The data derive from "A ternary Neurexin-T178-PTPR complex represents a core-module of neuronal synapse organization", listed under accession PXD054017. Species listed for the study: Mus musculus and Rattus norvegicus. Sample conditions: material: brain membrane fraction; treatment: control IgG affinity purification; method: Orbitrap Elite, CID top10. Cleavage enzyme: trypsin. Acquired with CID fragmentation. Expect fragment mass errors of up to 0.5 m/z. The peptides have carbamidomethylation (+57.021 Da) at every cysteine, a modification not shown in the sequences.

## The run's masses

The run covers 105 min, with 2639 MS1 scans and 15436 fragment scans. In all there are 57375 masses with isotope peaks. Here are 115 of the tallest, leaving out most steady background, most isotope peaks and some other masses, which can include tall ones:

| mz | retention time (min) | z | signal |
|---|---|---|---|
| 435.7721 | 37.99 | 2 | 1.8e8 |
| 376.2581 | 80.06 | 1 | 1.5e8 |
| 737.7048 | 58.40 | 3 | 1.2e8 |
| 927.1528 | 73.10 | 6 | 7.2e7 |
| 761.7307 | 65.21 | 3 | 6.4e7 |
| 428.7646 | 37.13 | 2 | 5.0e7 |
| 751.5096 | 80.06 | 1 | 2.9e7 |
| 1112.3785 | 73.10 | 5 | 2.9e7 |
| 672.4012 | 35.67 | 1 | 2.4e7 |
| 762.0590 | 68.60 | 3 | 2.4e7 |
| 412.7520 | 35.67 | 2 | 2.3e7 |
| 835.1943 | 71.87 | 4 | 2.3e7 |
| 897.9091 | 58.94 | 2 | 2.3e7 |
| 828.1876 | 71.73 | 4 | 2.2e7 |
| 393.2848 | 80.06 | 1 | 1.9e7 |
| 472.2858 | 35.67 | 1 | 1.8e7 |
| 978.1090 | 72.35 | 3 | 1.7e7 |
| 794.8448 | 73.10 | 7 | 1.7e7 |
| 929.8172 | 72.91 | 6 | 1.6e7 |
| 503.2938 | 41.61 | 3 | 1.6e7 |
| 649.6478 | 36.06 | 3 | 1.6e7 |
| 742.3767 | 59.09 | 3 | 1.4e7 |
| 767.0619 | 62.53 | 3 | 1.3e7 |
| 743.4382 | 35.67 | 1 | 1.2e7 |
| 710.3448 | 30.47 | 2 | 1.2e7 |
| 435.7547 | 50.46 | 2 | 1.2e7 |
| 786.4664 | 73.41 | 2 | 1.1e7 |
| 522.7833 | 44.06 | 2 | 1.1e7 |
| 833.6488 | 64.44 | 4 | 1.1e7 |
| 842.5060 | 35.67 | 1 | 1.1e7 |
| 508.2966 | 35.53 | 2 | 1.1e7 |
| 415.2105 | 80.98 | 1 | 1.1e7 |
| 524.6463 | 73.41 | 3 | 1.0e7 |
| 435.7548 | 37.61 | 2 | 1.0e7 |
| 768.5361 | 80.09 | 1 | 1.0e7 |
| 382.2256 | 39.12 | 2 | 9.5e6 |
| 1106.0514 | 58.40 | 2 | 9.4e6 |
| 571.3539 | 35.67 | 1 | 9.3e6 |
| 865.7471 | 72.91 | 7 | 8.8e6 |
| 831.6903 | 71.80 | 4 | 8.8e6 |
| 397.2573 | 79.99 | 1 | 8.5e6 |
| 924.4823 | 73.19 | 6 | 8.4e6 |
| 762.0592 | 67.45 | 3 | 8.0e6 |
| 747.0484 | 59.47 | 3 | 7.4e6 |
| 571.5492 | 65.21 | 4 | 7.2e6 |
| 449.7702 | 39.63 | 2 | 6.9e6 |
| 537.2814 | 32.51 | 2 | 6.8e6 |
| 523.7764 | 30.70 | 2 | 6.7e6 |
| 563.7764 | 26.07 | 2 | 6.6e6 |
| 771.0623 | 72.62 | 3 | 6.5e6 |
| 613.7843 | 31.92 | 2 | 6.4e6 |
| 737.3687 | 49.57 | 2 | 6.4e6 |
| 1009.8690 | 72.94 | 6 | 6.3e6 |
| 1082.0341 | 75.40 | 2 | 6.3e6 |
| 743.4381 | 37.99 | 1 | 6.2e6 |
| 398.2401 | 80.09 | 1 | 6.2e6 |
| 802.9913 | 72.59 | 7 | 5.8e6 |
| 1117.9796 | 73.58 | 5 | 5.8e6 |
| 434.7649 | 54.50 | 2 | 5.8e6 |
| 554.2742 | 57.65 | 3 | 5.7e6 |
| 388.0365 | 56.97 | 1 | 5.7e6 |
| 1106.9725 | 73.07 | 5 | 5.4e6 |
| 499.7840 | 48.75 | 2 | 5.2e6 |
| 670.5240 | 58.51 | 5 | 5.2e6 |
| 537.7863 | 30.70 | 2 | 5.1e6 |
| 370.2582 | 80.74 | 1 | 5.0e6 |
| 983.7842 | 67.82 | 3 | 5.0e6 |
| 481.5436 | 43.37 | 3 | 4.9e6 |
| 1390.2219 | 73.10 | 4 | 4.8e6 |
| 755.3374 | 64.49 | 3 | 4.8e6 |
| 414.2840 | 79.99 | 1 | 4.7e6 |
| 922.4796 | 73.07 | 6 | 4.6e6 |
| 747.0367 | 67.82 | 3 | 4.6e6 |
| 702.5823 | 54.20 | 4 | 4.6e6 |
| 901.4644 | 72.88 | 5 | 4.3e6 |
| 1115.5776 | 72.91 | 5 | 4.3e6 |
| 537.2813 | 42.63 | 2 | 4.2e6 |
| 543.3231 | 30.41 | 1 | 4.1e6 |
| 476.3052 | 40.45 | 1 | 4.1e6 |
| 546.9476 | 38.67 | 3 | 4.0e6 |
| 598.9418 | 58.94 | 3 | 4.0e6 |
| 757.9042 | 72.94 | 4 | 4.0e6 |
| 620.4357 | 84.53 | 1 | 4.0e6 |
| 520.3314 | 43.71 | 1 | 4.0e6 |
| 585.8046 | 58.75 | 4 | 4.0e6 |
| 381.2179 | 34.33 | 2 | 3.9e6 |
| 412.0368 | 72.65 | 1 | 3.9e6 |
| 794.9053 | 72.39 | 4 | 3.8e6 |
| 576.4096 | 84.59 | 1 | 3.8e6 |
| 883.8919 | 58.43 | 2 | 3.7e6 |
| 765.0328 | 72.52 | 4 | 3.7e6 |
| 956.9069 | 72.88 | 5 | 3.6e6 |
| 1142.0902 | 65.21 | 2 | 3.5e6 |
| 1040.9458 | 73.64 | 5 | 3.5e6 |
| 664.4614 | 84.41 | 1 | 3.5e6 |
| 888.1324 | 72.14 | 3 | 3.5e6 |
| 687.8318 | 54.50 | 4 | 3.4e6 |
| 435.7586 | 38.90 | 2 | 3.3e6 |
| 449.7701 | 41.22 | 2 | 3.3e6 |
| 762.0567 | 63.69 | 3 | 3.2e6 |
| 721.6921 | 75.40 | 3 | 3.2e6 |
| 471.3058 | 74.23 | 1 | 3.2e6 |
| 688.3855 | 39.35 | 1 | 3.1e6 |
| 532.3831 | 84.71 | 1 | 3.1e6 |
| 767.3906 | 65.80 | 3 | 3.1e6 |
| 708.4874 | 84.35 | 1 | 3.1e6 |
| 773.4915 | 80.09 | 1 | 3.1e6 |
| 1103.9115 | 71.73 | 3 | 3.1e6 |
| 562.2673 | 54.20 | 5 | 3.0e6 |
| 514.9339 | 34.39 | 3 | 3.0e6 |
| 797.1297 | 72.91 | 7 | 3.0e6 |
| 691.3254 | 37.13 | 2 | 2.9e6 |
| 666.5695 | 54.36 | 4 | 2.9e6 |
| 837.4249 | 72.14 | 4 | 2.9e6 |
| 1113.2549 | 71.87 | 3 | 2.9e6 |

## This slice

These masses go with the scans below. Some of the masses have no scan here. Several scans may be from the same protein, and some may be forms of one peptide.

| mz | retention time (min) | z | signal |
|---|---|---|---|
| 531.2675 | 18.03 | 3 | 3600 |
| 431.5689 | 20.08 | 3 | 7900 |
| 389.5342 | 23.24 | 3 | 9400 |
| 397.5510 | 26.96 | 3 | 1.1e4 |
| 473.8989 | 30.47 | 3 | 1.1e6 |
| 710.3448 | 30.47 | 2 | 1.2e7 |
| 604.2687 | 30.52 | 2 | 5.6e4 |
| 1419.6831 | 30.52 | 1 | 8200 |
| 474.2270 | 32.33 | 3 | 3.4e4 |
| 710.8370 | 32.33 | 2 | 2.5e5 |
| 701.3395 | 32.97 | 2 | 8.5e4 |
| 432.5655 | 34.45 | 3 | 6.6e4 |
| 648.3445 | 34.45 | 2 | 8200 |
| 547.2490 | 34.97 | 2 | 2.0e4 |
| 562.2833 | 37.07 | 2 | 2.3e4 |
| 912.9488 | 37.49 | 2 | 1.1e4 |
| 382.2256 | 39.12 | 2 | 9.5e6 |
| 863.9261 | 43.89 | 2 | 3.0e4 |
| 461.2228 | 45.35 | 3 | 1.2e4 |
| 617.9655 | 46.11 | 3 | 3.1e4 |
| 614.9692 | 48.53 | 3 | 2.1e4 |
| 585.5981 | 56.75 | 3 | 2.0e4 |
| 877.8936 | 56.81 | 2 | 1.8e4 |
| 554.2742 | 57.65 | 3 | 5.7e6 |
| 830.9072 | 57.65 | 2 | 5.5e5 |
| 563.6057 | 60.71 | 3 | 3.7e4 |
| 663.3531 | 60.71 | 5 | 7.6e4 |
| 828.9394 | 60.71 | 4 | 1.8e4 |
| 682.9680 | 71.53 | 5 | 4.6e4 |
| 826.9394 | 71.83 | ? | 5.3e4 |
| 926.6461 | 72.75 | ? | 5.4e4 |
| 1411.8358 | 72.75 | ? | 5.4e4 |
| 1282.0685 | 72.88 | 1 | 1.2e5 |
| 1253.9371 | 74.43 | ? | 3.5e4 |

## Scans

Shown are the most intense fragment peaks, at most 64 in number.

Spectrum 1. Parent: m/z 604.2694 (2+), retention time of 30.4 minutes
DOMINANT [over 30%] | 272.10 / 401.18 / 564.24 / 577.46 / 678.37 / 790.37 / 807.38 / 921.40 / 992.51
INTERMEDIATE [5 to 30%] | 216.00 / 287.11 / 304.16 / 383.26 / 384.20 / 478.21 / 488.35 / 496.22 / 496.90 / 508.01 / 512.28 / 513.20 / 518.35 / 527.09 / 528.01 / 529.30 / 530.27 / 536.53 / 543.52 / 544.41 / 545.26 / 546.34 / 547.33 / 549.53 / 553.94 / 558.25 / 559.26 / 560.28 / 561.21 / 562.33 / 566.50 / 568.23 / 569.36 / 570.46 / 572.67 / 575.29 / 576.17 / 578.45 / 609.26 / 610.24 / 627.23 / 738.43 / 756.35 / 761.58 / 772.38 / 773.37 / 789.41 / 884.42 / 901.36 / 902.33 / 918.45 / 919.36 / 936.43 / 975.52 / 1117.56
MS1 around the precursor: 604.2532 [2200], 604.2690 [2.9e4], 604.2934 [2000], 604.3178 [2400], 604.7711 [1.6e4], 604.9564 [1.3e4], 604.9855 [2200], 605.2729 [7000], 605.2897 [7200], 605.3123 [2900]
Matches:
1. TNANENYEPR (99%)
Protein: Complement C1q subcomponent subunit B (C1qb, P14106)
Ions assigned: {"b_2": 216.00, "y_2": 272.10, "b_3": 287.11, "b_4-NH3 or y_3-NH3": 384.20, "y_3 or b_4": 401.18, "y_8^2+": 496.90, "b_5-H2O": 512.28, "b_5-NH3": 513.20, "b_5": 530.27, "y_4-H2O": 546.34, "y_9^2+": 553.94, "y_4": 564.24, "b_6-NH3": 627.23, "y_5": 678.37, "b_7-H2O or y_6-H2O": 789.41, "y_6-NH3 or b_7-NH3": 790.37, "y_6": 807.38, "b_8-H2O": 918.45, "b_8-NH3": 919.36, "y_7": 921.40, "b_8": 936.43, "y_8-NH3": 975.52, "y_8": 992.51}

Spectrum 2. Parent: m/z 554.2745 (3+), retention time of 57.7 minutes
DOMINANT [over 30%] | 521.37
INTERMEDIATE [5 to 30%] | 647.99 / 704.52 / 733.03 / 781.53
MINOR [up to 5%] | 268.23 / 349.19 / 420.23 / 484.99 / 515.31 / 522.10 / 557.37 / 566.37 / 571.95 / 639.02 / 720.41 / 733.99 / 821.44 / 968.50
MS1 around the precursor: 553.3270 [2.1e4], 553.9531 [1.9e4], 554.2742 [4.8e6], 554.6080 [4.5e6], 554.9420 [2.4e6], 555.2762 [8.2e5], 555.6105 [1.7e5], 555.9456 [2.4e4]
Matches:
1. VPGLYYFTYHASSR (99%)
Protein: Complement C1q subcomponent subunit B (C1qb, P14106)
Ions assigned: {"y_4": 420.23, "y_8^2+": 484.99, "y_13^3+": 521.37, "y_5": 557.37, "y_9^2+": 566.37, "y_10^2+ or b_11-H2O^2+": 647.99, "y_11^2+": 704.52, "y_6": 720.41, "y_12^2+": 733.03, "y_13^2+": 781.53, "y_7": 821.44, "y_8": 968.50}

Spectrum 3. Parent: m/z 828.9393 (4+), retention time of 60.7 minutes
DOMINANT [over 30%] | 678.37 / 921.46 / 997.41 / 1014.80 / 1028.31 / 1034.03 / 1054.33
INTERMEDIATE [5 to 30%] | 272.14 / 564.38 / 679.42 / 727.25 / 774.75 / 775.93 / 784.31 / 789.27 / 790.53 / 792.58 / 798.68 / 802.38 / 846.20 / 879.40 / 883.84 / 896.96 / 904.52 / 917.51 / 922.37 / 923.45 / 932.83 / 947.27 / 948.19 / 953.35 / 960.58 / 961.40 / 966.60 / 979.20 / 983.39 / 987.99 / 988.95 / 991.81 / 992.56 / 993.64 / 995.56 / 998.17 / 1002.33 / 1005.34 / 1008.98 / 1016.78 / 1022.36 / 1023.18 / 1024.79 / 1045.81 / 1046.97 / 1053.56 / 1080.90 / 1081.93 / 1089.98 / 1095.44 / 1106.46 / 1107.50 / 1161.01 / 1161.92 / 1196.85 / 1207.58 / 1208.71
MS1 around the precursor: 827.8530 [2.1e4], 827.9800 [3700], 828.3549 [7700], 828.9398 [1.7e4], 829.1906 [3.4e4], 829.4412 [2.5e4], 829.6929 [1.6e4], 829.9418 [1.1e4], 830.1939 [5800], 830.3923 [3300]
Compared with scan 1, this peptide measures about 2105.20 Da heavier. Recurring here: that scan's y_2, y_4, y_5, y_7 and y_8.
Matches:
1. TINSPLRPNQVIRFEKVITNANENYEPR (99%)
Protein: Complement C1q subcomponent subunit B (C1qb, P14106)
Ions assigned: {"y_2": 272.14, "y_4": 564.38, "y_5": 678.37, "y_5 isotope": 679.42, "b_8 or b_23^3+": 879.40, "b_15^2+": 883.84, "y_7": 921.46, "y_7 isotope": 922.37, "y_8": 992.56, "b_17^2+": 997.41, "b_26^3+": 1014.80, "y_26^3+": 1034.03, "b_18^2+": 1053.56, "y_9": 1106.46, "y_9 isotope": 1107.50, "y_19^2+ or b_20^2+": 1161.01, "b_21^2+": 1196.85, "y_10": 1207.58, "y_10 isotope": 1208.71}

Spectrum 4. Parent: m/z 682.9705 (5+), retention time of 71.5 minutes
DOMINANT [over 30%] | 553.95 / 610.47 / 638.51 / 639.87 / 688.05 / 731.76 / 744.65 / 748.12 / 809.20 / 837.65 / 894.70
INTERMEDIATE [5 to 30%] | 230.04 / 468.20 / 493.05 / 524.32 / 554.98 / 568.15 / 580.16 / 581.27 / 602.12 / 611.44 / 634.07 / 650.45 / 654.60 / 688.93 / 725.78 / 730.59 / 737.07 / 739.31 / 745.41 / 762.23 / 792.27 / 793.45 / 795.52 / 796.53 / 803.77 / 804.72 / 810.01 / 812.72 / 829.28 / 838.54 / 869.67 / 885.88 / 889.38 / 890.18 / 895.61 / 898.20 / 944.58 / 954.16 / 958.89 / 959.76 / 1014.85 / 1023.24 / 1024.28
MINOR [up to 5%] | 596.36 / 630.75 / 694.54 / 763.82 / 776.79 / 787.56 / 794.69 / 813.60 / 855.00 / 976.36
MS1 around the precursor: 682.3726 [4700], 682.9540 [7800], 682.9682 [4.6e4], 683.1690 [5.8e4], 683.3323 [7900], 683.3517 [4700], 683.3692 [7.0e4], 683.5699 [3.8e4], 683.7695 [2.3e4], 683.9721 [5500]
Matches:
1. IQ(+0.98)VRLGEHNINVLEGNEQFIDAANIIKHPK (40%)
2. IQVRLGEHN(+0.98)INVLEGNEQFIDAANIIKHPK (30%)
3. IQVRLGEHNIN(+0.98)VLEGNEQFIDAANIIKHPK (20%)
The fragments leave the site open.
Protein: trypsin (Try10, Q792Z1)
Ions assigned (top candidate): {"b_8^2+": 468.20, "y_10^2+": 553.95, "b_10^2+": 581.27, "y_11^2+": 610.47, "b_11^2+": 638.51, "b_17^3+": 639.87, "b_6-H2O": 650.45, "b_12^2+": 688.05, "b_19^3+": 731.76, "b_13^2+": 744.65, "y_13^2+": 748.12, "b_14^2+": 809.20, "y_14^2+": 812.72, "b_15^2+": 837.65, "y_15^2+": 869.67, "b_16^2+": 894.70, "y_16^2+": 898.20, "b_17^2+": 958.89, "b_18^2+": 1023.24}

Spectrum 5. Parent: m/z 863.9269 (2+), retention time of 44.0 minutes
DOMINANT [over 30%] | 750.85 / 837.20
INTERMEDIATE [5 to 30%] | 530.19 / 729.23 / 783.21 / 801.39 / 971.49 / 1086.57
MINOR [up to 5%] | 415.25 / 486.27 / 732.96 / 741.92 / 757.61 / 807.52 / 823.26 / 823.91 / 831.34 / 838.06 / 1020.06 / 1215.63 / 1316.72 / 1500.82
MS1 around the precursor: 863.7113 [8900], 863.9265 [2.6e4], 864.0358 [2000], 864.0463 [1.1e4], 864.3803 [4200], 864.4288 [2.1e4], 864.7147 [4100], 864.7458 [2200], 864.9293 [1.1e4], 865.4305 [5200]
Matches:
1. IIPSTEDPNEDIVER (90%)
Protein: Immunoglobulin J chain (Jchain, P01592)
Ions assigned: {"y_13-H2O^2+": 741.92, "y_13^2+": 750.85, "y_14^2+": 807.52, "y_8": 971.49, "y_9": 1086.57, "y_13": 1500.82}

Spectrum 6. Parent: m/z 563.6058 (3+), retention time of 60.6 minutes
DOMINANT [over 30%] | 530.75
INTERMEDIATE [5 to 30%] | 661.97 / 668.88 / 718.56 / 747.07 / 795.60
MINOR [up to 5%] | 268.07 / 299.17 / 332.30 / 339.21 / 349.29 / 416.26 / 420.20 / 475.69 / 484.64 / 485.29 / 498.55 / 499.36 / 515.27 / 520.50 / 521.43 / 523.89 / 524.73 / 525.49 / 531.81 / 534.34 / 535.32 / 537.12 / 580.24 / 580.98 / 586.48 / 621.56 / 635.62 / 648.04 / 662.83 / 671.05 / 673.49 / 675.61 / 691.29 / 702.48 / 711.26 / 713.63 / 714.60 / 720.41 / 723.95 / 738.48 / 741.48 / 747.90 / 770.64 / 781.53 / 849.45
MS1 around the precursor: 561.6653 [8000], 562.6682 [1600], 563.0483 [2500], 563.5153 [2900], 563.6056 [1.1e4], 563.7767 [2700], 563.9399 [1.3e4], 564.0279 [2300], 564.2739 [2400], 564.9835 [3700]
Compared with scan 2, this peptide measures about 27.99 Da heavier. The peaks in common include that scan's y_4. Shifted by that mass, divided by the ion's charge: scan 2's y_9^2+ to 580.24, y_11^2+ to 718.56, y_12^2+ to 747.07, y_13^2+ to 795.60, y_13^3+ to 530.75.
Matches:
1. VPGLYYFT(+27.99)YHASSR (85%)
2. another sequence or form (15%)
Protein: Complement C1q subcomponent subunit B (C1qb, P14106)
Ions assigned: {"a_4": 339.21, "y_4": 420.20, "y_13^3+": 530.75, "y_9^2+": 580.24, "b_10^2+": 635.62, "y_10^2+ or b_11-H2O^2+": 661.97, "y_6-H2O": 702.48, "y_11^2+": 718.56, "y_12^2+": 747.07, "y_13^2+": 795.60}

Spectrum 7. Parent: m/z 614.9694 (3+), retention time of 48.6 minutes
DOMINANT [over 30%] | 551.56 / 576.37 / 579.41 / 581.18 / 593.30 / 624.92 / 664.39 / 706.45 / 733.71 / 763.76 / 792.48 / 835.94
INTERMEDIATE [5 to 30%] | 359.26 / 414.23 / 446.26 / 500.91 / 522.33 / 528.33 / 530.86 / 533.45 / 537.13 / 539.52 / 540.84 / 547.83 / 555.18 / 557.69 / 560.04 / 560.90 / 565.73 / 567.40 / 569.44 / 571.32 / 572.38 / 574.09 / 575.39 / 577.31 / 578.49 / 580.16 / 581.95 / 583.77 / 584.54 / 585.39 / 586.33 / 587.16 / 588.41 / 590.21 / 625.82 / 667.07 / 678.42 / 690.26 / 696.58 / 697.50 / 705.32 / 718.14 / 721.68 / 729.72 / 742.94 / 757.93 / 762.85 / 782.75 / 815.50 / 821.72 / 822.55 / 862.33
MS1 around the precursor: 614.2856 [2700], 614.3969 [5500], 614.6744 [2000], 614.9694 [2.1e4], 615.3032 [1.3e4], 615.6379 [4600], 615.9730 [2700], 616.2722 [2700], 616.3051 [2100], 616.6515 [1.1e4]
Matches:
1. GDSGDYGATQKVAFSALR (99%)
Protein: Complement C1q subcomponent subunit B (C1qb, P14106)
Ions assigned: {"y_3": 359.26, "y_4": 446.26, "b_11^2+": 540.84, "y_10^2+": 560.90, "y_5": 593.30, "y_12^2+": 624.92, "y_6": 664.39, "y_13^2+": 706.45, "b_15^2+": 742.94, "y_14^2+": 763.76, "y_15^2+": 792.48, "y_16^2+": 835.94}

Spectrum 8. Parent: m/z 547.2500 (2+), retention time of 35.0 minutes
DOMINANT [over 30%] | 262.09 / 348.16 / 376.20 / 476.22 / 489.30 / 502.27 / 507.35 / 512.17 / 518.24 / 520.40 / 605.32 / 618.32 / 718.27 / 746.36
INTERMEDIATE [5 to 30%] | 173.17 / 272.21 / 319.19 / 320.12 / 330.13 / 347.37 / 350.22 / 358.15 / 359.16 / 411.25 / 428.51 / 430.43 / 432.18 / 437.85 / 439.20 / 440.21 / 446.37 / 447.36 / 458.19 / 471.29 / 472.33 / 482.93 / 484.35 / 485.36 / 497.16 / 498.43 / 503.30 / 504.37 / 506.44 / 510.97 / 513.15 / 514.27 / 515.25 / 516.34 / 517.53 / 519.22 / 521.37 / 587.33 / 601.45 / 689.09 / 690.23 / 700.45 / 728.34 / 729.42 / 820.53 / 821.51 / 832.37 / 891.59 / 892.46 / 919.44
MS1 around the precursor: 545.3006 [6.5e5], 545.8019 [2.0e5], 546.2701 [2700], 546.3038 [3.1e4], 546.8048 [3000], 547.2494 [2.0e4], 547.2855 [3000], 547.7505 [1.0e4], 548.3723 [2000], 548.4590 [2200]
Matches:
1. (+27.99)-STMQELNSR (85%)
2. another sequence or form (15%)
Protein: Keratin, type I cytoskeletal 9 (KRT9, P35527, Homo sapiens) (or a close relative), a common contaminant
Ions assigned: {"y_2": 262.09, "b_3-H2O": 330.13, "b_3": 348.16, "y_3-H2O": 358.15, "y_3": 376.20, "y_7^2+": 439.20, "b_4-H2O": 458.19, "y_4-H2O": 471.29, "b_4": 476.22, "y_4": 489.30, "b_5": 605.32, "y_5": 618.32, "b_6": 718.27, "y_6-H2O": 728.34, "y_6": 746.36, "b_7": 832.37, "b_8": 919.44}

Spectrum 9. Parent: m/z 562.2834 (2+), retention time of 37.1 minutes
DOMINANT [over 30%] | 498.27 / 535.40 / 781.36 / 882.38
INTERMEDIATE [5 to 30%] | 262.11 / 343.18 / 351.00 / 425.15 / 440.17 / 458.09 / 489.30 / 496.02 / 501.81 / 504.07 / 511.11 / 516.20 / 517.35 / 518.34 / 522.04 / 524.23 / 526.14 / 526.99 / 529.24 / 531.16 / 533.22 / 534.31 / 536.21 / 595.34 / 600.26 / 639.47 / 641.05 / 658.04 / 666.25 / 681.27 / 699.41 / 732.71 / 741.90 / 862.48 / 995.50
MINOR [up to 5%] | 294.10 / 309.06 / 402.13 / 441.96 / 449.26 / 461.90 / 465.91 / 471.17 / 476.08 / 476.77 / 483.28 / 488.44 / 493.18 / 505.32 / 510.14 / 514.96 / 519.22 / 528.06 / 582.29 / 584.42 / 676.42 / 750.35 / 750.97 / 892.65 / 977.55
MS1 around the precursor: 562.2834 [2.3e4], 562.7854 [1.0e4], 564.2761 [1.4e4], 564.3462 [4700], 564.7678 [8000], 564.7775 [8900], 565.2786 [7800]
Matches:
1. KDVDAAYVS(+27.99)K (75%)
2. KDVDAAVYS(+27.99)K (15%)
Two adjacent residues could be the other way round.
Ions assigned (top candidate): {"y_2": 262.11, "b_3": 343.18, "b_4-H2O": 440.17, "b_9^2+ or y_9-H2O^2+": 489.30, "y_9^2+": 498.27, "y_4": 524.23, "b_5": 529.24, "b_6-H2O": 582.29, "y_5": 595.34, "b_6": 600.26, "y_6": 666.25, "y_7": 781.36, "y_9": 995.50}

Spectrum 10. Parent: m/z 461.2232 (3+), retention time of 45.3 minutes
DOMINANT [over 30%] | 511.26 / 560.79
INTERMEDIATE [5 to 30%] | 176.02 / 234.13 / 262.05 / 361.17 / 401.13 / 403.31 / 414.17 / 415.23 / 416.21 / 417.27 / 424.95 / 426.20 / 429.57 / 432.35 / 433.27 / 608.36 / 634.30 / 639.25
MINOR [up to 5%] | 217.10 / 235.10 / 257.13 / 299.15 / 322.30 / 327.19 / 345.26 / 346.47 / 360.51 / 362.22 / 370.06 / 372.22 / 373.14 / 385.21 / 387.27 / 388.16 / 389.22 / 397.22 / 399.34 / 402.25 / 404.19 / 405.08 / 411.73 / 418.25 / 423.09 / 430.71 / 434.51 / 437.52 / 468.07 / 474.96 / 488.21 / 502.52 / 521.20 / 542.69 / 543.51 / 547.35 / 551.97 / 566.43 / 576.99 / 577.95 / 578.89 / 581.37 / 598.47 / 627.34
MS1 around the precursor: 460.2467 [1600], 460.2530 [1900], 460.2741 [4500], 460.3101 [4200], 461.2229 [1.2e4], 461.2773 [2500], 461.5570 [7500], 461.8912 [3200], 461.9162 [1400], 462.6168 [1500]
Matches:
1. NFVYHLSDVCK (80%)
2. another sequence or form (20%)
Protein: Immunoglobulin J chain (Jchain, P01592), if the peptide is right
Ions assigned: {"a_2": 234.13, "b_2": 262.05, "b_3 or y_6^2+": 361.17, "y_7^2+": 429.57, "y_8^2+": 511.26, "y_4": 521.20, "y_9^2+": 560.79, "y_5": 608.36, "y_10^2+": 634.30}

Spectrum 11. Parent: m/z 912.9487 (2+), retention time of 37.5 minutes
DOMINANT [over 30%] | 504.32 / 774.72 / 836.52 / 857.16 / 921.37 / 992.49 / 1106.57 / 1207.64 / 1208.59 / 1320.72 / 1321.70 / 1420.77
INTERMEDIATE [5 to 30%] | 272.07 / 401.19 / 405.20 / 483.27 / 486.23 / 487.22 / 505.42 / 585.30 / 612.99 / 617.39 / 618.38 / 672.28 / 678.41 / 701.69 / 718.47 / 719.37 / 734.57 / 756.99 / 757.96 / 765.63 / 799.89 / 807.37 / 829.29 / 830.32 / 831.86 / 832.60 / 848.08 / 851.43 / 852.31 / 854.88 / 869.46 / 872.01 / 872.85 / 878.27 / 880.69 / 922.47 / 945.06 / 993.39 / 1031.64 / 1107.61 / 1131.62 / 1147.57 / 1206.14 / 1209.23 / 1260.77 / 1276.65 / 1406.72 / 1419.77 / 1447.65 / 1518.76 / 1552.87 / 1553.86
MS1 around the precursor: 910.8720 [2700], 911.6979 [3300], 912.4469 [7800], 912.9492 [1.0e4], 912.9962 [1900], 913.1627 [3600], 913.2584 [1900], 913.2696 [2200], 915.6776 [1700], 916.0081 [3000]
Matches:
1. FEKVITNANENYEPR selected as M+1 (99%)
Protein: Complement C1q subcomponent subunit B (C1qb, P14106)
Ions assigned: {"y_3": 401.19, "b_3": 405.20, "b_4-H2O": 486.23, "b_4": 504.32, "b_4 isotope": 505.42, "b_5": 617.39, "y_5": 678.41, "b_6": 718.47, "y_13-H2O^2+": 765.63, "y_13^2+": 774.72, "y_6": 807.37, "b_7": 832.60, "y_7": 921.37, "y_7 isotope": 922.47, "y_8": 992.49, "y_8 isotope": 993.39, "y_9": 1106.57, "y_9 isotope": 1107.61, "y_10": 1207.64, "y_10 isotope": 1208.59, "b_11": 1260.77, "y_11": 1320.72, "b_12-NH3": 1406.72, "y_12": 1419.77, "b_13": 1552.87}

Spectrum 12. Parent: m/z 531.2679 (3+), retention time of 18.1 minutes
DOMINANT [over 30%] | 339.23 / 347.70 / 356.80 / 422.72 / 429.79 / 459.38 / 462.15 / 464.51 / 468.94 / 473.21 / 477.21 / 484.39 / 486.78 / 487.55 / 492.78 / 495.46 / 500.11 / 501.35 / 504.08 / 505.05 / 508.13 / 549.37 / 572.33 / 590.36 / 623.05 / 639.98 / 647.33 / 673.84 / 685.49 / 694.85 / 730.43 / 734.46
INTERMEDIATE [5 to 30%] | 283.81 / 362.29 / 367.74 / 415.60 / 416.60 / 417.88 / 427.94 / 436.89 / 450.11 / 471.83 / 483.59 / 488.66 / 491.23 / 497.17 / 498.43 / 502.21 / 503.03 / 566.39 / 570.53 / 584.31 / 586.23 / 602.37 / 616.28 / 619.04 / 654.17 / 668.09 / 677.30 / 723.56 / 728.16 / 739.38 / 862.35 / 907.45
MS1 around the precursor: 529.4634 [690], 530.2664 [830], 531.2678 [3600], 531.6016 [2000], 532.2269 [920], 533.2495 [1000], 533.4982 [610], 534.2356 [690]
Matches:
1. KVDGTTQQSGIENSK (99%)
Ions assigned: {"y_7^2+": 367.74, "b_8^2+": 429.79, "b_9^2+": 473.21, "y_4": 477.21, "b_5": 501.35, "b_5 isotope": 502.21, "b_6-H2O": 584.31, "y_5": 590.36, "b_6": 602.37, "b_12^2+": 623.05, "y_6": 647.33, "b_14^2+ or y_14-H2O^2+": 723.56, "b_7": 730.43, "y_7": 734.46, "y_8": 862.35}

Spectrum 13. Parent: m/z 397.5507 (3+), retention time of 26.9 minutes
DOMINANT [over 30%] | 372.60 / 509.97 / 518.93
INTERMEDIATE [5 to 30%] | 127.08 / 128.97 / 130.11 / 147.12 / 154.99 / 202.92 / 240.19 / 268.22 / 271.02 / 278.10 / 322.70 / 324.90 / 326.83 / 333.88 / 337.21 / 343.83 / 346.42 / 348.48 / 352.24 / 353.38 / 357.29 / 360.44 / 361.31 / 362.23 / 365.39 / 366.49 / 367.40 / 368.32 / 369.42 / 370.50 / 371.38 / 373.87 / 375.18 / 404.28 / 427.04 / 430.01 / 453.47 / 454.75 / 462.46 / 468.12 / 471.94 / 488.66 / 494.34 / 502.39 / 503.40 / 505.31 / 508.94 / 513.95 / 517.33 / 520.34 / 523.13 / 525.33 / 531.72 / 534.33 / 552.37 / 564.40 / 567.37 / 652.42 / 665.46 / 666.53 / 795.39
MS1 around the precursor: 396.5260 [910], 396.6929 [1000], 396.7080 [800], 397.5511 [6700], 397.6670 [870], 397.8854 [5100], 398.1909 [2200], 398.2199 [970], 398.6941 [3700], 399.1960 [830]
Matches:
1. GPLKEFDKEK (99%)
Protein: Membrane protein MLC1 (Mlc1, Q8VHK5)
Ions assigned: {"a_2": 127.08, "y_1": 147.12, "b_2": 154.99, "y_3^2+": 202.92, "a_3": 240.19, "b_3": 268.22, "y_5^2+": 333.88, "a_4": 368.32, "y_9-H2O^3+": 372.60, "y_3": 404.28, "y_7^2+": 462.46, "y_8-H2O^2+": 509.97, "b_9-H2O^2+": 513.95, "y_8^2+": 518.93, "b_9^2+": 523.13, "b_5": 525.33, "y_9^2+": 567.37, "y_6": 795.39}

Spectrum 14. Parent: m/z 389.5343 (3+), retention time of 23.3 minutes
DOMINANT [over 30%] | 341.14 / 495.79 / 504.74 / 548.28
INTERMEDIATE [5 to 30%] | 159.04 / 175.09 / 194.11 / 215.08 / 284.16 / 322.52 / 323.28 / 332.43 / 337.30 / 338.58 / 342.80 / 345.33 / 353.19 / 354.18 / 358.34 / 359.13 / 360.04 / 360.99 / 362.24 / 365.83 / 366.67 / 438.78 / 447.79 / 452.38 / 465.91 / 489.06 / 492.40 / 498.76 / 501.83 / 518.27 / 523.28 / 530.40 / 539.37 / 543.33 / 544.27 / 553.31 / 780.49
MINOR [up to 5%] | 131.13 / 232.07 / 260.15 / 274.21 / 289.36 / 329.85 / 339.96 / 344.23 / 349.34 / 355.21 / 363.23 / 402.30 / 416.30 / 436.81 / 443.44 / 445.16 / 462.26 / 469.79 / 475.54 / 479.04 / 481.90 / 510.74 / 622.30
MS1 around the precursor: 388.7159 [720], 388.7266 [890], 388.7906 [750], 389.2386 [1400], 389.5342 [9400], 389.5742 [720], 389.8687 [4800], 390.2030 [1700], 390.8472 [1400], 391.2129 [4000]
Matches:
1. ASNLHTGVPS(+27.99)R (80%)
2. ASNLHT(+27.99)GVPSR (5%)
3. another sequence or form (15%)
The fragments leave the site open.
Protein: Immunoglobulin kappa chain variable 15-103 (Igkv15-103, A0A140T8P3)
Ions assigned (top candidate): {"a_2": 131.13, "b_2": 159.04, "y_1": 175.09, "b_7-H2O^2+": 332.43, "b_7^2+": 341.14, "y_8^2+": 447.79, "y_9-H2O^2+": 495.79, "y_9^2+": 504.74, "b_5": 523.28, "y_10-H2O^2+": 539.37, "y_5": 543.33, "y_10^2+": 548.28, "b_8": 780.49}

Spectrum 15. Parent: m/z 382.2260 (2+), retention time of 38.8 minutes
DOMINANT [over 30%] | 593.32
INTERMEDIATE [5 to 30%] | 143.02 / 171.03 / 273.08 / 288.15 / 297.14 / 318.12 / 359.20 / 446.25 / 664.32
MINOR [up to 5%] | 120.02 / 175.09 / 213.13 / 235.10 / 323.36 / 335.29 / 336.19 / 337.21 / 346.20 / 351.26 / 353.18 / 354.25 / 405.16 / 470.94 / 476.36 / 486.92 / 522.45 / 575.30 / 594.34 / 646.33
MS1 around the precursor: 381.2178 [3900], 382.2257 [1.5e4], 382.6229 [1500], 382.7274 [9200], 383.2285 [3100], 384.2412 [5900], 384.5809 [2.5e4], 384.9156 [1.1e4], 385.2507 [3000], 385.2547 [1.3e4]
Relative to scan 7, this peptide measures about 1079.45 Da lighter. Recurring here: scan 7's y_3, y_4, y_5 and y_6.
Matches:
1. VAFSALR (80%)
2. VAFSAIR (20%)
These differ only by I and L, which have the same mass.
Protein: Complement C1q subcomponent subunit B (C1qb, P14106) (or a close relative)
Ions assigned (top candidate): {"imm. F": 120.02, "a_2": 143.02, "b_2": 171.03, "y_1": 175.09, "y_2": 288.15, "y_5^2+": 297.14, "b_3": 318.12, "y_3": 359.20, "b_4": 405.16, "y_4": 446.25, "y_5-H2O": 575.30, "y_5": 593.32, "y_5 isotope": 594.34, "y_6": 664.32}

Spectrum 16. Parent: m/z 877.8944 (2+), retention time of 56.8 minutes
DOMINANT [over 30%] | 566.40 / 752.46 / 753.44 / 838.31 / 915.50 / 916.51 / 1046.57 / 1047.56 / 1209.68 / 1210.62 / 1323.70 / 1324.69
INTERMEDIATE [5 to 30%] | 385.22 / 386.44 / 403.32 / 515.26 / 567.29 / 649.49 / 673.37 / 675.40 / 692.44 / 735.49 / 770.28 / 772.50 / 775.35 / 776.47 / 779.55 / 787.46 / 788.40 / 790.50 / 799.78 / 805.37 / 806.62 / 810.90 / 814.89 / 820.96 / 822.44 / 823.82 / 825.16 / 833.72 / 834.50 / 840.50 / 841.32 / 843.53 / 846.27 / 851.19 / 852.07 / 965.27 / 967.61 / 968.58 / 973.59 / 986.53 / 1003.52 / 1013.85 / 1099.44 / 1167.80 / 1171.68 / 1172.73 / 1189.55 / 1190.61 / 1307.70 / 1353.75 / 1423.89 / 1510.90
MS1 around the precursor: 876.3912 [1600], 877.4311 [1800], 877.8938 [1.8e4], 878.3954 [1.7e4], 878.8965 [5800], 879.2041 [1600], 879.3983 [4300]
Matches:
1. ASSSVNYMYWYQQK (99%)
Protein: Immunoglobulin kappa variable 4-50 (Igkv4-50, A0A0B4J1J0)
Ions assigned: {"y_3-H2O": 385.22, "y_3": 403.32, "y_4": 566.40, "y_4 isotope": 567.29, "b_7-NH3": 692.44, "y_5": 752.46, "y_5 isotope": 753.44, "b_8-H2O": 822.44, "b_8": 840.50, "y_6": 915.50, "y_6 isotope": 916.51, "b_9-NH3": 986.53, "b_9": 1003.52, "y_7": 1046.57, "y_7 isotope": 1047.56, "b_10": 1189.55, "y_8": 1209.68, "y_9": 1323.70}

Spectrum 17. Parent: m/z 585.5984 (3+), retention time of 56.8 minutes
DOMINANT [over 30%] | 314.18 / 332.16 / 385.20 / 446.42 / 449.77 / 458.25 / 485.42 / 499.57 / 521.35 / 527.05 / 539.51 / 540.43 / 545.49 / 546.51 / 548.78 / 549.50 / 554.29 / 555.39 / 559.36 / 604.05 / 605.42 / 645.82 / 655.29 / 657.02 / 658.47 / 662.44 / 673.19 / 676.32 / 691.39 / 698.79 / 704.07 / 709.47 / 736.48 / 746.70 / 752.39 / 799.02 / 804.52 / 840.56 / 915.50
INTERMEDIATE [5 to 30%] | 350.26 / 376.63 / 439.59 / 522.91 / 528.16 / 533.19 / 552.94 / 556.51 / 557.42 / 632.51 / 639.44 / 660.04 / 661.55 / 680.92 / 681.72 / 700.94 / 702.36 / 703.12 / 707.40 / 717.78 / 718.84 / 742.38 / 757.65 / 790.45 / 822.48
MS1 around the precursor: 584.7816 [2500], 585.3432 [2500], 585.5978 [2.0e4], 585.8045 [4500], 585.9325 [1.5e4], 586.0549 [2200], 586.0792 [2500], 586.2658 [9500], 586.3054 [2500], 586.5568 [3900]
Same neutral mass as scan 16, in a different charge state and at about the same time. The peaks in common include scan 16's b_8, y_5 and y_6.
Matches:
1. ASSSVNYMYWYQQK (90%)
Protein: Immunoglobulin kappa variable 4-50 (Igkv4-50, A0A0B4J1J0)
Ions assigned: {"y_8^2+": 605.42, "y_9^2+": 662.44, "b_7": 709.47, "y_5": 752.39, "y_12^2+": 799.02, "b_8-H2O": 822.48, "b_8": 840.56, "y_6": 915.50}

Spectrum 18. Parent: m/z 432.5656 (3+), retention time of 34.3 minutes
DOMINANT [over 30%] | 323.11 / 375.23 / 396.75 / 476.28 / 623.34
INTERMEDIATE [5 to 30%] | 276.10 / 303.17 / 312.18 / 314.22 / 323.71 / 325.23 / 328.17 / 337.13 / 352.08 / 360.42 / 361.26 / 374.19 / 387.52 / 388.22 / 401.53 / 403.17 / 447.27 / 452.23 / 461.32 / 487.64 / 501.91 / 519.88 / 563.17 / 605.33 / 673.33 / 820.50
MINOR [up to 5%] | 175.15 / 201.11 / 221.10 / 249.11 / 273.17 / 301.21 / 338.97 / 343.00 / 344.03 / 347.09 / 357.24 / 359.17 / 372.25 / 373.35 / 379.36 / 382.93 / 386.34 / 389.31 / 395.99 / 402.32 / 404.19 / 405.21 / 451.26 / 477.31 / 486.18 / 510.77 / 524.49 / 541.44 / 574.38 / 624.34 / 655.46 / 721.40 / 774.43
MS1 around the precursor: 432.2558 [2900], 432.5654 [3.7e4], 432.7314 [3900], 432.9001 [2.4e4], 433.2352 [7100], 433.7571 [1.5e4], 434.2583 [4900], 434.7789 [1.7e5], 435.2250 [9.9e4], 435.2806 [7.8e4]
Matches:
1. ALLPFMM(+15.99)TVTR (99%)
Protein: RCG48542 (rCG_48542, A6HXK6, Rattus norvegicus)
Ions assigned: {"y_1": 175.15, "y_2": 276.10, "y_5-H2O^2+": 303.17, "y_5^2+": 312.18, "b_6-H2O^2+": 328.17, "b_6^2+": 337.13, "y_3-H2O": 357.24, "y_3": 375.23, "y_7^2+": 451.26, "b_8-H2O^2+": 452.23, "y_4": 476.28, "y_4 isotope": 477.31, "b_9^2+": 510.77, "y_5-H2O": 605.33, "y_5": 623.34, "y_5 isotope": 624.34, "b_6": 673.33, "b_7": 820.50}

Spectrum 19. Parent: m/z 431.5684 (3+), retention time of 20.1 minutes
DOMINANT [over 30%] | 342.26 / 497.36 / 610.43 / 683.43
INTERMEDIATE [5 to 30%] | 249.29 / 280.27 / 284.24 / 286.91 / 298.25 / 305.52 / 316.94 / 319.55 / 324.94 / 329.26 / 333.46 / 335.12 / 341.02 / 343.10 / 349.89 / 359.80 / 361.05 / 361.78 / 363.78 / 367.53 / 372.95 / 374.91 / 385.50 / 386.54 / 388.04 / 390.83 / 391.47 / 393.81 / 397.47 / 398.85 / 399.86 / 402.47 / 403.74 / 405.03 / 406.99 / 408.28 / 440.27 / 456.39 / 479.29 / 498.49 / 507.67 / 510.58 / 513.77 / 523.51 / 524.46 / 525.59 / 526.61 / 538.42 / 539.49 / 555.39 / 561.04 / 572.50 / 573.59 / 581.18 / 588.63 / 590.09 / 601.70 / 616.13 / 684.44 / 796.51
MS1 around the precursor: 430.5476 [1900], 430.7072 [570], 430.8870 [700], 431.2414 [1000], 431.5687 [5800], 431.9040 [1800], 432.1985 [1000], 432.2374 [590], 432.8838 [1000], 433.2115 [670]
Matches:
1. IQVRLGEHNIN (90%)
Protein: trypsin (Try10, Q792Z1) (or a close relative)
Ions assigned: {"b_4^2+ or y_4^2+": 249.29, "y_6^2+": 342.26, "y_7^2+ or b_7^2+": 398.85, "y_4 or b_4": 497.36, "y_9^2+": 526.61, "b_5": 610.43, "y_6": 683.43, "y_6 isotope": 684.44}

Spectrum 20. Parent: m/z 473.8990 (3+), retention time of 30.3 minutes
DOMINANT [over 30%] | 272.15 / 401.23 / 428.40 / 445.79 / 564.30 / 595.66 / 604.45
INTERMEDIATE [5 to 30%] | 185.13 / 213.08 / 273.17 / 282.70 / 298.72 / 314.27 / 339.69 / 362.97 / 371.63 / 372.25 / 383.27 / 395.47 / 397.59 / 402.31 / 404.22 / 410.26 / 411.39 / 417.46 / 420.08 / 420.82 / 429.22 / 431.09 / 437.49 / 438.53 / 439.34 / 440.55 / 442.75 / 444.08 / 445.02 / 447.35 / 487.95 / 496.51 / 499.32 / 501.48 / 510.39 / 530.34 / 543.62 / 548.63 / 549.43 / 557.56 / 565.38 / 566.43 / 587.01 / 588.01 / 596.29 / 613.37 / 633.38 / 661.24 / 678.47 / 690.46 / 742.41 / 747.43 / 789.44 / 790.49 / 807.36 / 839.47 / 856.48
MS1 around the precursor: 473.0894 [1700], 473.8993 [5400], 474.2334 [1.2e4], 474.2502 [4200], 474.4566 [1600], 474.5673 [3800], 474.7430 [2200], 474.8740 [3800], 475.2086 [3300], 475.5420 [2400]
Relative to scan 1, the neutral mass is about 212.15 Da heavier. Shared peaks include that scan's y_2, y_4, y_5 and y_6. Shifted by that mass: scan 1's b_3 to 499.32 (b_5 here), b_5 to 742.41 (b_7 here).
Matches:
1. VITNANENYEPR (99%)
Protein: Complement C1q subcomponent subunit B (C1qb, P14106)
Ions assigned: {"a_2": 185.13, "y_2": 272.15, "y_4^2+": 282.70, "b_3": 314.27, "y_5^2+": 339.69, "b_7^2+": 371.63, "y_3-H2O": 383.27, "y_3": 401.23, "y_3 isotope": 402.31, "y_6^2+": 404.22, "b_4-H2O": 410.26, "b_4 or b_8^2+": 428.40, "b_5": 499.32, "b_9-H2O^2+": 501.48, "b_9^2+": 510.39, "y_4": 564.30, "y_4 isotope": 565.38, "y_10^2+": 604.45, "b_6": 613.37, "y_11^2+ or y_5-NH3": 661.24, "y_5": 678.47, "b_7": 742.41, "y_6": 807.36, "b_8": 856.48}

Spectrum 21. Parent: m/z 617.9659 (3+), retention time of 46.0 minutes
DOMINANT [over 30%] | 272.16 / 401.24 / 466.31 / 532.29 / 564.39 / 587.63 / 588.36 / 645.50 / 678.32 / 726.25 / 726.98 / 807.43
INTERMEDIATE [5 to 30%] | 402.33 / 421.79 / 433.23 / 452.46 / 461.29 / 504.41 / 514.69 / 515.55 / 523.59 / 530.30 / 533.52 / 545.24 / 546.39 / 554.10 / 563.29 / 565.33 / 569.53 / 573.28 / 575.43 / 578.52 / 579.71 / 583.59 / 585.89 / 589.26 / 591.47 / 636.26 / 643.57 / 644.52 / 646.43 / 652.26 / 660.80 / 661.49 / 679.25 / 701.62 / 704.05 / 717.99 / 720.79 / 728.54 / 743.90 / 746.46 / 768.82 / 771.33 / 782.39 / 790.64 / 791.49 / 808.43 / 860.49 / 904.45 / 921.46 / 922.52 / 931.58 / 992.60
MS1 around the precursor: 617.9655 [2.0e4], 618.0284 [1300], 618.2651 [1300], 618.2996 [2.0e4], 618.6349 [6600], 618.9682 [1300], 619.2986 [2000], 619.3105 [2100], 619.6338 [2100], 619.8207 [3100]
Matches:
1. FEK(+27.99)VITNANENYEPR (45%)
2. (+27.99)-FEKVITNANENYEPR (40%)
The fragments leave the site open.
Protein: Complement C1q subcomponent subunit B (C1qb, P14106)
Ions assigned (top candidate): {"y_2": 272.16, "y_3": 401.24, "y_3 isotope": 402.33, "b_3": 433.23, "y_7^2+": 461.29, "b_8^2+": 466.31, "b_9^2+": 523.59, "b_4": 532.29, "y_4": 564.39, "y_4 isotope": 565.33, "b_10^2+": 587.63, "y_11^2+": 660.80, "y_5": 678.32, "y_5 isotope": 679.25, "b_12^2+": 726.25, "b_6": 746.46, "y_6": 807.43, "y_6 isotope": 808.43, "b_7": 860.49, "y_7": 921.46, "y_7 isotope": 922.52, "b_8": 931.58}

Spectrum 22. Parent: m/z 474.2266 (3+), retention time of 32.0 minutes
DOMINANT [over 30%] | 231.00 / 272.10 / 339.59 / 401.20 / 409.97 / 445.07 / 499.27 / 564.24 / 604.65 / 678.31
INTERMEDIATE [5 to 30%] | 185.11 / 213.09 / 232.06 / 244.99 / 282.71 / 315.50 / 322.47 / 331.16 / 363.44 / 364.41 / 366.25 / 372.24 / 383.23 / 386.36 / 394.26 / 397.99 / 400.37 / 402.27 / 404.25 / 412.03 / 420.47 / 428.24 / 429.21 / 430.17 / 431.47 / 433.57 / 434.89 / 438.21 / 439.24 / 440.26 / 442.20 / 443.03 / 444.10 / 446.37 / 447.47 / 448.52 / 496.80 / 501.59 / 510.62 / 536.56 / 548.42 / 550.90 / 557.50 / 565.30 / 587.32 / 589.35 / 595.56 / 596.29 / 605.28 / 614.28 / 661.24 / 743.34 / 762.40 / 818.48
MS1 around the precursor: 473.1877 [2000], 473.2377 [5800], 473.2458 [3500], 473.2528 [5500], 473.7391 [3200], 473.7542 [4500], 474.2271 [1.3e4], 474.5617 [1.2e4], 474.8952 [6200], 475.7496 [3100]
Relative to scan 20, this peptide measures about 0.98 Da heavier. Shared peaks include that scan's b_5, y_2, y_3, y_4, y_5, y_5^2+, y_6^2+ and y_10^2+.
Matches:
1. VITNAN(+0.98)ENYEPR (90%)
2. VITN(+0.98)ANENYEPR (10%)
The fragments leave the site open.
Protein: Complement C1q subcomponent subunit B (C1qb, P14106)
Ions assigned (top candidate): {"a_2": 185.11, "b_2": 213.09, "y_2": 272.10, "y_5^2+": 339.59, "b_7^2+": 372.24, "y_3-H2O": 383.23, "y_3": 401.20, "y_3 isotope": 402.27, "y_6^2+": 404.25, "b_4": 428.24, "b_8^2+": 429.21, "b_5": 499.27, "y_4": 564.24, "y_4 isotope": 565.30, "y_10^2+": 604.65, "b_6": 614.28, "y_5-NH3 or y_11^2+": 661.24, "y_5": 678.31, "b_7": 743.34}

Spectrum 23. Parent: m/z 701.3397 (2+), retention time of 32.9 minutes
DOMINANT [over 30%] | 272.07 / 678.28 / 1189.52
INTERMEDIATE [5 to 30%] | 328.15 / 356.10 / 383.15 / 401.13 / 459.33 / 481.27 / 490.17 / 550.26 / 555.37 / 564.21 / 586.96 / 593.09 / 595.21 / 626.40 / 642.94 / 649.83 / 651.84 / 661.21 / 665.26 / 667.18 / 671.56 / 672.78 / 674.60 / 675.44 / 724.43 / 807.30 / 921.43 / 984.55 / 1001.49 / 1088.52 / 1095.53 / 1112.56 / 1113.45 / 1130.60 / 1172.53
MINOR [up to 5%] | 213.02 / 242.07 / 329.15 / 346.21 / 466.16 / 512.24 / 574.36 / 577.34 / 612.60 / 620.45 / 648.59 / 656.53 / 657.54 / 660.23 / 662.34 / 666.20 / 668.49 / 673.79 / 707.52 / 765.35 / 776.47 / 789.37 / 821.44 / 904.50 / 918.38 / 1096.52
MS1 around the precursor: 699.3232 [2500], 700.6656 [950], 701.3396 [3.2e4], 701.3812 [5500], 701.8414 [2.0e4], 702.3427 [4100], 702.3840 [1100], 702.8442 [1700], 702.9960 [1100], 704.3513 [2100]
Compared with scan 20, this peptide measures about 18.01 Da lighter. The peaks in common include scan 20's y_2, y_3, y_4, y_5 and y_6. Moved by the same mass: that scan's b_5 to 481.27, b_6 to 595.21, b_7 to 724.43.
Matches:
1. VIT(-18.01)NANENYEPR (75%)
2. another sequence or form (25%)
Protein: Complement C1q subcomponent subunit B (C1qb, P14106), if the peptide is right
Ions assigned: {"b_2": 213.02, "y_2": 272.07, "y_3-H2O": 383.15, "y_3": 401.13, "b_5": 481.27, "y_4": 564.21, "b_6-H2O": 577.34, "b_6": 595.21, "y_11-H2O^2+": 642.94, "y_11^2+": 651.84, "y_5-H2O": 660.23, "y_5-NH3": 661.21, "y_5-NH3 isotope": 662.34, "y_5": 678.28, "b_7": 724.43, "y_6-H2O": 789.37, "y_6": 807.30, "b_8-NH3": 821.44, "y_7": 921.43, "b_9": 1001.49, "y_9-H2O": 1088.52, "b_10-H2O": 1112.56, "b_10-NH3": 1113.45, "b_10": 1130.60, "y_10-NH3": 1172.53, "y_10": 1189.52}

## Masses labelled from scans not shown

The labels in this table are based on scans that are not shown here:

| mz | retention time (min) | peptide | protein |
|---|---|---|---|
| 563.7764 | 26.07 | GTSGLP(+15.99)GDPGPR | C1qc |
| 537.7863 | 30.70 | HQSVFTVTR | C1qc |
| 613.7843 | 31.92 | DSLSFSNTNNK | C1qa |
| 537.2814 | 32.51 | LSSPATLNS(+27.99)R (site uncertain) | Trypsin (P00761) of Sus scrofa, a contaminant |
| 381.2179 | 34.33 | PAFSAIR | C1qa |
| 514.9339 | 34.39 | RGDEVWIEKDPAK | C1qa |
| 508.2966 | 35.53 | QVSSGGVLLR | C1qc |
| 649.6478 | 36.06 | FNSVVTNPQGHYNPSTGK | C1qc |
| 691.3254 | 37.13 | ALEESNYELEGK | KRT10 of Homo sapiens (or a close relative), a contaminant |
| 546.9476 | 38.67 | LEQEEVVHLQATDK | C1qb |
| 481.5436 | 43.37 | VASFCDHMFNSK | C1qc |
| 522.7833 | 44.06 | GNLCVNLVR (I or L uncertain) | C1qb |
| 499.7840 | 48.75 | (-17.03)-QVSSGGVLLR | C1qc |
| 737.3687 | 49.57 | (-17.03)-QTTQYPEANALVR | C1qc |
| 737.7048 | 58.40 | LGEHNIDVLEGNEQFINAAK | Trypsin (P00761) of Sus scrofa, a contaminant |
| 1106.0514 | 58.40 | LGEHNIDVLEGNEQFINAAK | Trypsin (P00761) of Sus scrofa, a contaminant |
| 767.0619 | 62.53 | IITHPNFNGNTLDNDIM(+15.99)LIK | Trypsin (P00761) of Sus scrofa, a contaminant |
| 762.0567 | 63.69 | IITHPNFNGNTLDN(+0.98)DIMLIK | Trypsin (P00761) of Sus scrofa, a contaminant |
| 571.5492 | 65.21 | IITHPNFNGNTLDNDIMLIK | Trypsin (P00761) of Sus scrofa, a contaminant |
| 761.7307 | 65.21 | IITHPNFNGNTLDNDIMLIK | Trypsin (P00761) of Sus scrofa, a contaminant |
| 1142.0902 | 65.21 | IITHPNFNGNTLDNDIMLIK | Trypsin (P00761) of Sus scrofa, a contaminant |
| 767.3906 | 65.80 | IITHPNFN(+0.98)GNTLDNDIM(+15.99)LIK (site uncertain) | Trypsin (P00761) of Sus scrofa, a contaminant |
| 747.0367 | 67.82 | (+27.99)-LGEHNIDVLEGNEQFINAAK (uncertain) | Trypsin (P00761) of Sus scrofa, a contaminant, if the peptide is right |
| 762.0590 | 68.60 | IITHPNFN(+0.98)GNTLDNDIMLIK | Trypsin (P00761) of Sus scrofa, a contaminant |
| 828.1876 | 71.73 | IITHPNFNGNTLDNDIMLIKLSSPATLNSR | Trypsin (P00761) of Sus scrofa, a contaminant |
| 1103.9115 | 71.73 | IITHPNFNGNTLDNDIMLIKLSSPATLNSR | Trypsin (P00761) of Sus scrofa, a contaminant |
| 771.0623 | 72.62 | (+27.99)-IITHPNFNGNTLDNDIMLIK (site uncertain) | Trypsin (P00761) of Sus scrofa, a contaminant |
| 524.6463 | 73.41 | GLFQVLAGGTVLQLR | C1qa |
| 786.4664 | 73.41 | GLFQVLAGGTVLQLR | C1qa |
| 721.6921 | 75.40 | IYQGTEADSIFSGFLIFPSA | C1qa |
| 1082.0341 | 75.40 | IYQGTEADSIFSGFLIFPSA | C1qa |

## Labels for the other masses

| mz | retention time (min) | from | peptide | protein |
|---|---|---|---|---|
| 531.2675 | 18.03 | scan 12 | KVDGTTQQSGIENSK | - |
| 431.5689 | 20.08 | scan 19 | IQVRLGEHNIN | Try10 (or a close relative) |
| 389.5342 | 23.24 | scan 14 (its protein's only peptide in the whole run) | ASNLHTGVPS(+27.99)R (site uncertain) | Igkv15-103 (rests on one peptide) |
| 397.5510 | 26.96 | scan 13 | GPLKEFDKEK | Mlc1 |
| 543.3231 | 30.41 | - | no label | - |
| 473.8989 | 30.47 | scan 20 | VITNANENYEPR | C1qb |
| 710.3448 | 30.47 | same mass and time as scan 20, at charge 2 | VITNANENYEPR | C1qb |
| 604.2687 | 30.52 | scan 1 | TNANENYEPR | C1qb |
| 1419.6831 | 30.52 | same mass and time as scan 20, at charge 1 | VITNANENYEPR | C1qb |
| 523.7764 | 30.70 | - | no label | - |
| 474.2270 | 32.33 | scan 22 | VITNAN(+0.98)ENYEPR (site uncertain) | C1qb |
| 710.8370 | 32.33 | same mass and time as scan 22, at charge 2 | VITNAN(+0.98)ENYEPR (site uncertain) | C1qb |
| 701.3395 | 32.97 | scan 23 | VIT(-18.01)NANENYEPR (uncertain) | C1qb, if the peptide is right |
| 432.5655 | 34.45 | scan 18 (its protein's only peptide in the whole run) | ALLPFMM(+15.99)TVTR | RCG48542 (A6HXK6) (rests on one peptide) |
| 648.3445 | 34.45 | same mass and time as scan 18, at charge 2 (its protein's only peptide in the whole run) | ALLPFMM(+15.99)TVTR | RCG48542 (A6HXK6) (rests on one peptide) |
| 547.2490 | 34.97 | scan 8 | (+27.99)-STMQELNSR | KRT9 of Homo sapiens (or a close relative), a contaminant |
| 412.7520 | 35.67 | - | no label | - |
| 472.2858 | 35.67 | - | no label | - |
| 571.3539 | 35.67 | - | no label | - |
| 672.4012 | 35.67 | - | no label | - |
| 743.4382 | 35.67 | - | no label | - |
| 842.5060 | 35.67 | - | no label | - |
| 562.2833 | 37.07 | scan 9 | KDVDAAYVS(+27.99)K (uncertain) | - |
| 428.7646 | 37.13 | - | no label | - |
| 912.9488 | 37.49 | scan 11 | FEKVITNANENYEPR selected as M+1 | C1qb |
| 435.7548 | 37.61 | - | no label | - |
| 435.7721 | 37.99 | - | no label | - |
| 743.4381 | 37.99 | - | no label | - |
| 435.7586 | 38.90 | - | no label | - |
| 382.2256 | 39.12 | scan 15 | VAFSALR (I or L uncertain) | C1qb (or a close relative) |
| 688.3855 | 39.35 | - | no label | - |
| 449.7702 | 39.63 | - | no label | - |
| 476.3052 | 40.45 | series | likely a PEG-type polymer or detergent, one of a series 44.026 Da apart in neutral mass | - |
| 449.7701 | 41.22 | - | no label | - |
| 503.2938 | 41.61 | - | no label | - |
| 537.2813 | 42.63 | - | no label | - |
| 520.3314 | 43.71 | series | likely a PEG-type polymer or detergent, one of a series 44.026 Da apart in neutral mass | - |
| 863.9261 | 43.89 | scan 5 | IIPSTEDPNEDIVER | Jchain |
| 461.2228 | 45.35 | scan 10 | NFVYHLSDVCK (uncertain) | Jchain, if the peptide is right |
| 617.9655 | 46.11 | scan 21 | FEK(+27.99)VITNANENYEPR (site uncertain) | C1qb |
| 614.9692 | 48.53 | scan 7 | GDSGDYGATQKVAFSALR | C1qb |
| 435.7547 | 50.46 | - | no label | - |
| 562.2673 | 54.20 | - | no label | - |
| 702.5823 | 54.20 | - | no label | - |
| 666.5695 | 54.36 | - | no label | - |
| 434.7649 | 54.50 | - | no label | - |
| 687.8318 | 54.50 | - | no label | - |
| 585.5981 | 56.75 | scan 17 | ASSSVNYMYWYQQK | Igkv4-50 |
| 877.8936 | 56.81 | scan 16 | ASSSVNYMYWYQQK | Igkv4-50 |
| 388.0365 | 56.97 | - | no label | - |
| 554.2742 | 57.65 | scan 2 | VPGLYYFTYHASSR | C1qb |
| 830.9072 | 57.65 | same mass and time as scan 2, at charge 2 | VPGLYYFTYHASSR | C1qb |
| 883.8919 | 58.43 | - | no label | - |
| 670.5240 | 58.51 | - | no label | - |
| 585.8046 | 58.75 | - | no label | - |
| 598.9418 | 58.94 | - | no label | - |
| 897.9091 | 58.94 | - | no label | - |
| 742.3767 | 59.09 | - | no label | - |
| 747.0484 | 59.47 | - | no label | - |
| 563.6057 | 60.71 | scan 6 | VPGLYYFT(+27.99)YHASSR | C1qb |
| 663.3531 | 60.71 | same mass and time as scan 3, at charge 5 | TINSPLRPNQVIRFEKVITNANENYEPR | C1qb |
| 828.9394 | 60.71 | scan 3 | TINSPLRPNQVIRFEKVITNANENYEPR | C1qb |
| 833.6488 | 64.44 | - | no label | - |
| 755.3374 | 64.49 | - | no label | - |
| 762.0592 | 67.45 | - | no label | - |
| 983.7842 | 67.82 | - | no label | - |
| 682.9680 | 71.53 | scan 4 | IQ(+0.98)VRLGEHNINVLEGNEQFIDAANIIKHPK (site uncertain) | Try10 |
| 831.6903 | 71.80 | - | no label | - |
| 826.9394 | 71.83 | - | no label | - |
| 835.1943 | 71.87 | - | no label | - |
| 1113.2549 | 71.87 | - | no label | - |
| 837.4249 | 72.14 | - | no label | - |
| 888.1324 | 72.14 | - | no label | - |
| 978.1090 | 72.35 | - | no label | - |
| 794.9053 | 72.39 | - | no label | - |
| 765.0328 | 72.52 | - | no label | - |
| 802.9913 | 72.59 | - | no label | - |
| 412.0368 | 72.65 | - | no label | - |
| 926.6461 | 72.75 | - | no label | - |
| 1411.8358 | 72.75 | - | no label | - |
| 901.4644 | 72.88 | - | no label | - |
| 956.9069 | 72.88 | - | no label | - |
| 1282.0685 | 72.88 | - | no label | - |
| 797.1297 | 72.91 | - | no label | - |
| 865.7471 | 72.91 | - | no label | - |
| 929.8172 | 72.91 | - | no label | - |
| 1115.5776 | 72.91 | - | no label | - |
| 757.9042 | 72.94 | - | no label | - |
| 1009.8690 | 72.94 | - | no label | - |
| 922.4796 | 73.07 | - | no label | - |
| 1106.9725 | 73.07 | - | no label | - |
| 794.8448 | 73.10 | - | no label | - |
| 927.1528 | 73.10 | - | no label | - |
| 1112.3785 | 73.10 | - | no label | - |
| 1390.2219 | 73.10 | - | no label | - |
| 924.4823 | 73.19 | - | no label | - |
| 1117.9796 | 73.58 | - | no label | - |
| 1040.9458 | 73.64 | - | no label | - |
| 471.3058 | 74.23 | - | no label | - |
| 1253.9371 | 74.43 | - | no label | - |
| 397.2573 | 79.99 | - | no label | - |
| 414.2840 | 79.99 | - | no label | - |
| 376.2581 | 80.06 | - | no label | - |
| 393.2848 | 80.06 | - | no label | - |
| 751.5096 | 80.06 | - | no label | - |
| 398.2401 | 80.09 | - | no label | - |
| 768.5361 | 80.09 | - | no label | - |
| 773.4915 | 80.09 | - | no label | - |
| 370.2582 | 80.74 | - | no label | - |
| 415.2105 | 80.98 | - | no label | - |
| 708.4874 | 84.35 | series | likely a PEG-type polymer or detergent, one of a series 44.026 Da apart in neutral mass | - |
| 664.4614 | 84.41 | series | likely a PEG-type polymer or detergent, one of a series 44.026 Da apart in neutral mass | - |
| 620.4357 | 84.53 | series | likely a PEG-type polymer or detergent, one of a series 44.026 Da apart in neutral mass | - |
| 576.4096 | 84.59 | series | likely a PEG-type polymer or detergent, one of a series 44.026 Da apart in neutral mass | - |
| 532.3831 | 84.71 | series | likely a PEG-type polymer or detergent, one of a series 44.026 Da apart in neutral mass | - |

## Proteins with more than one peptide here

- Scans 1, 2, 3, 6, 7, 11, 15, 20, 21 and 22: 7 peptides of Complement C1q subcomponent subunit B (C1qb, P14106). These scans cover residues 109-154 and 162-175 of its 253 residues. 1 of the peptides could also come from a close relative. Scan 23 may belong here too.
- Scans 4 and 19: 2 peptides of trypsin (Try10, Q792Z1). These scans cover residues 69-98 of its 246 residues. 1 of the peptides could also come from a close relative.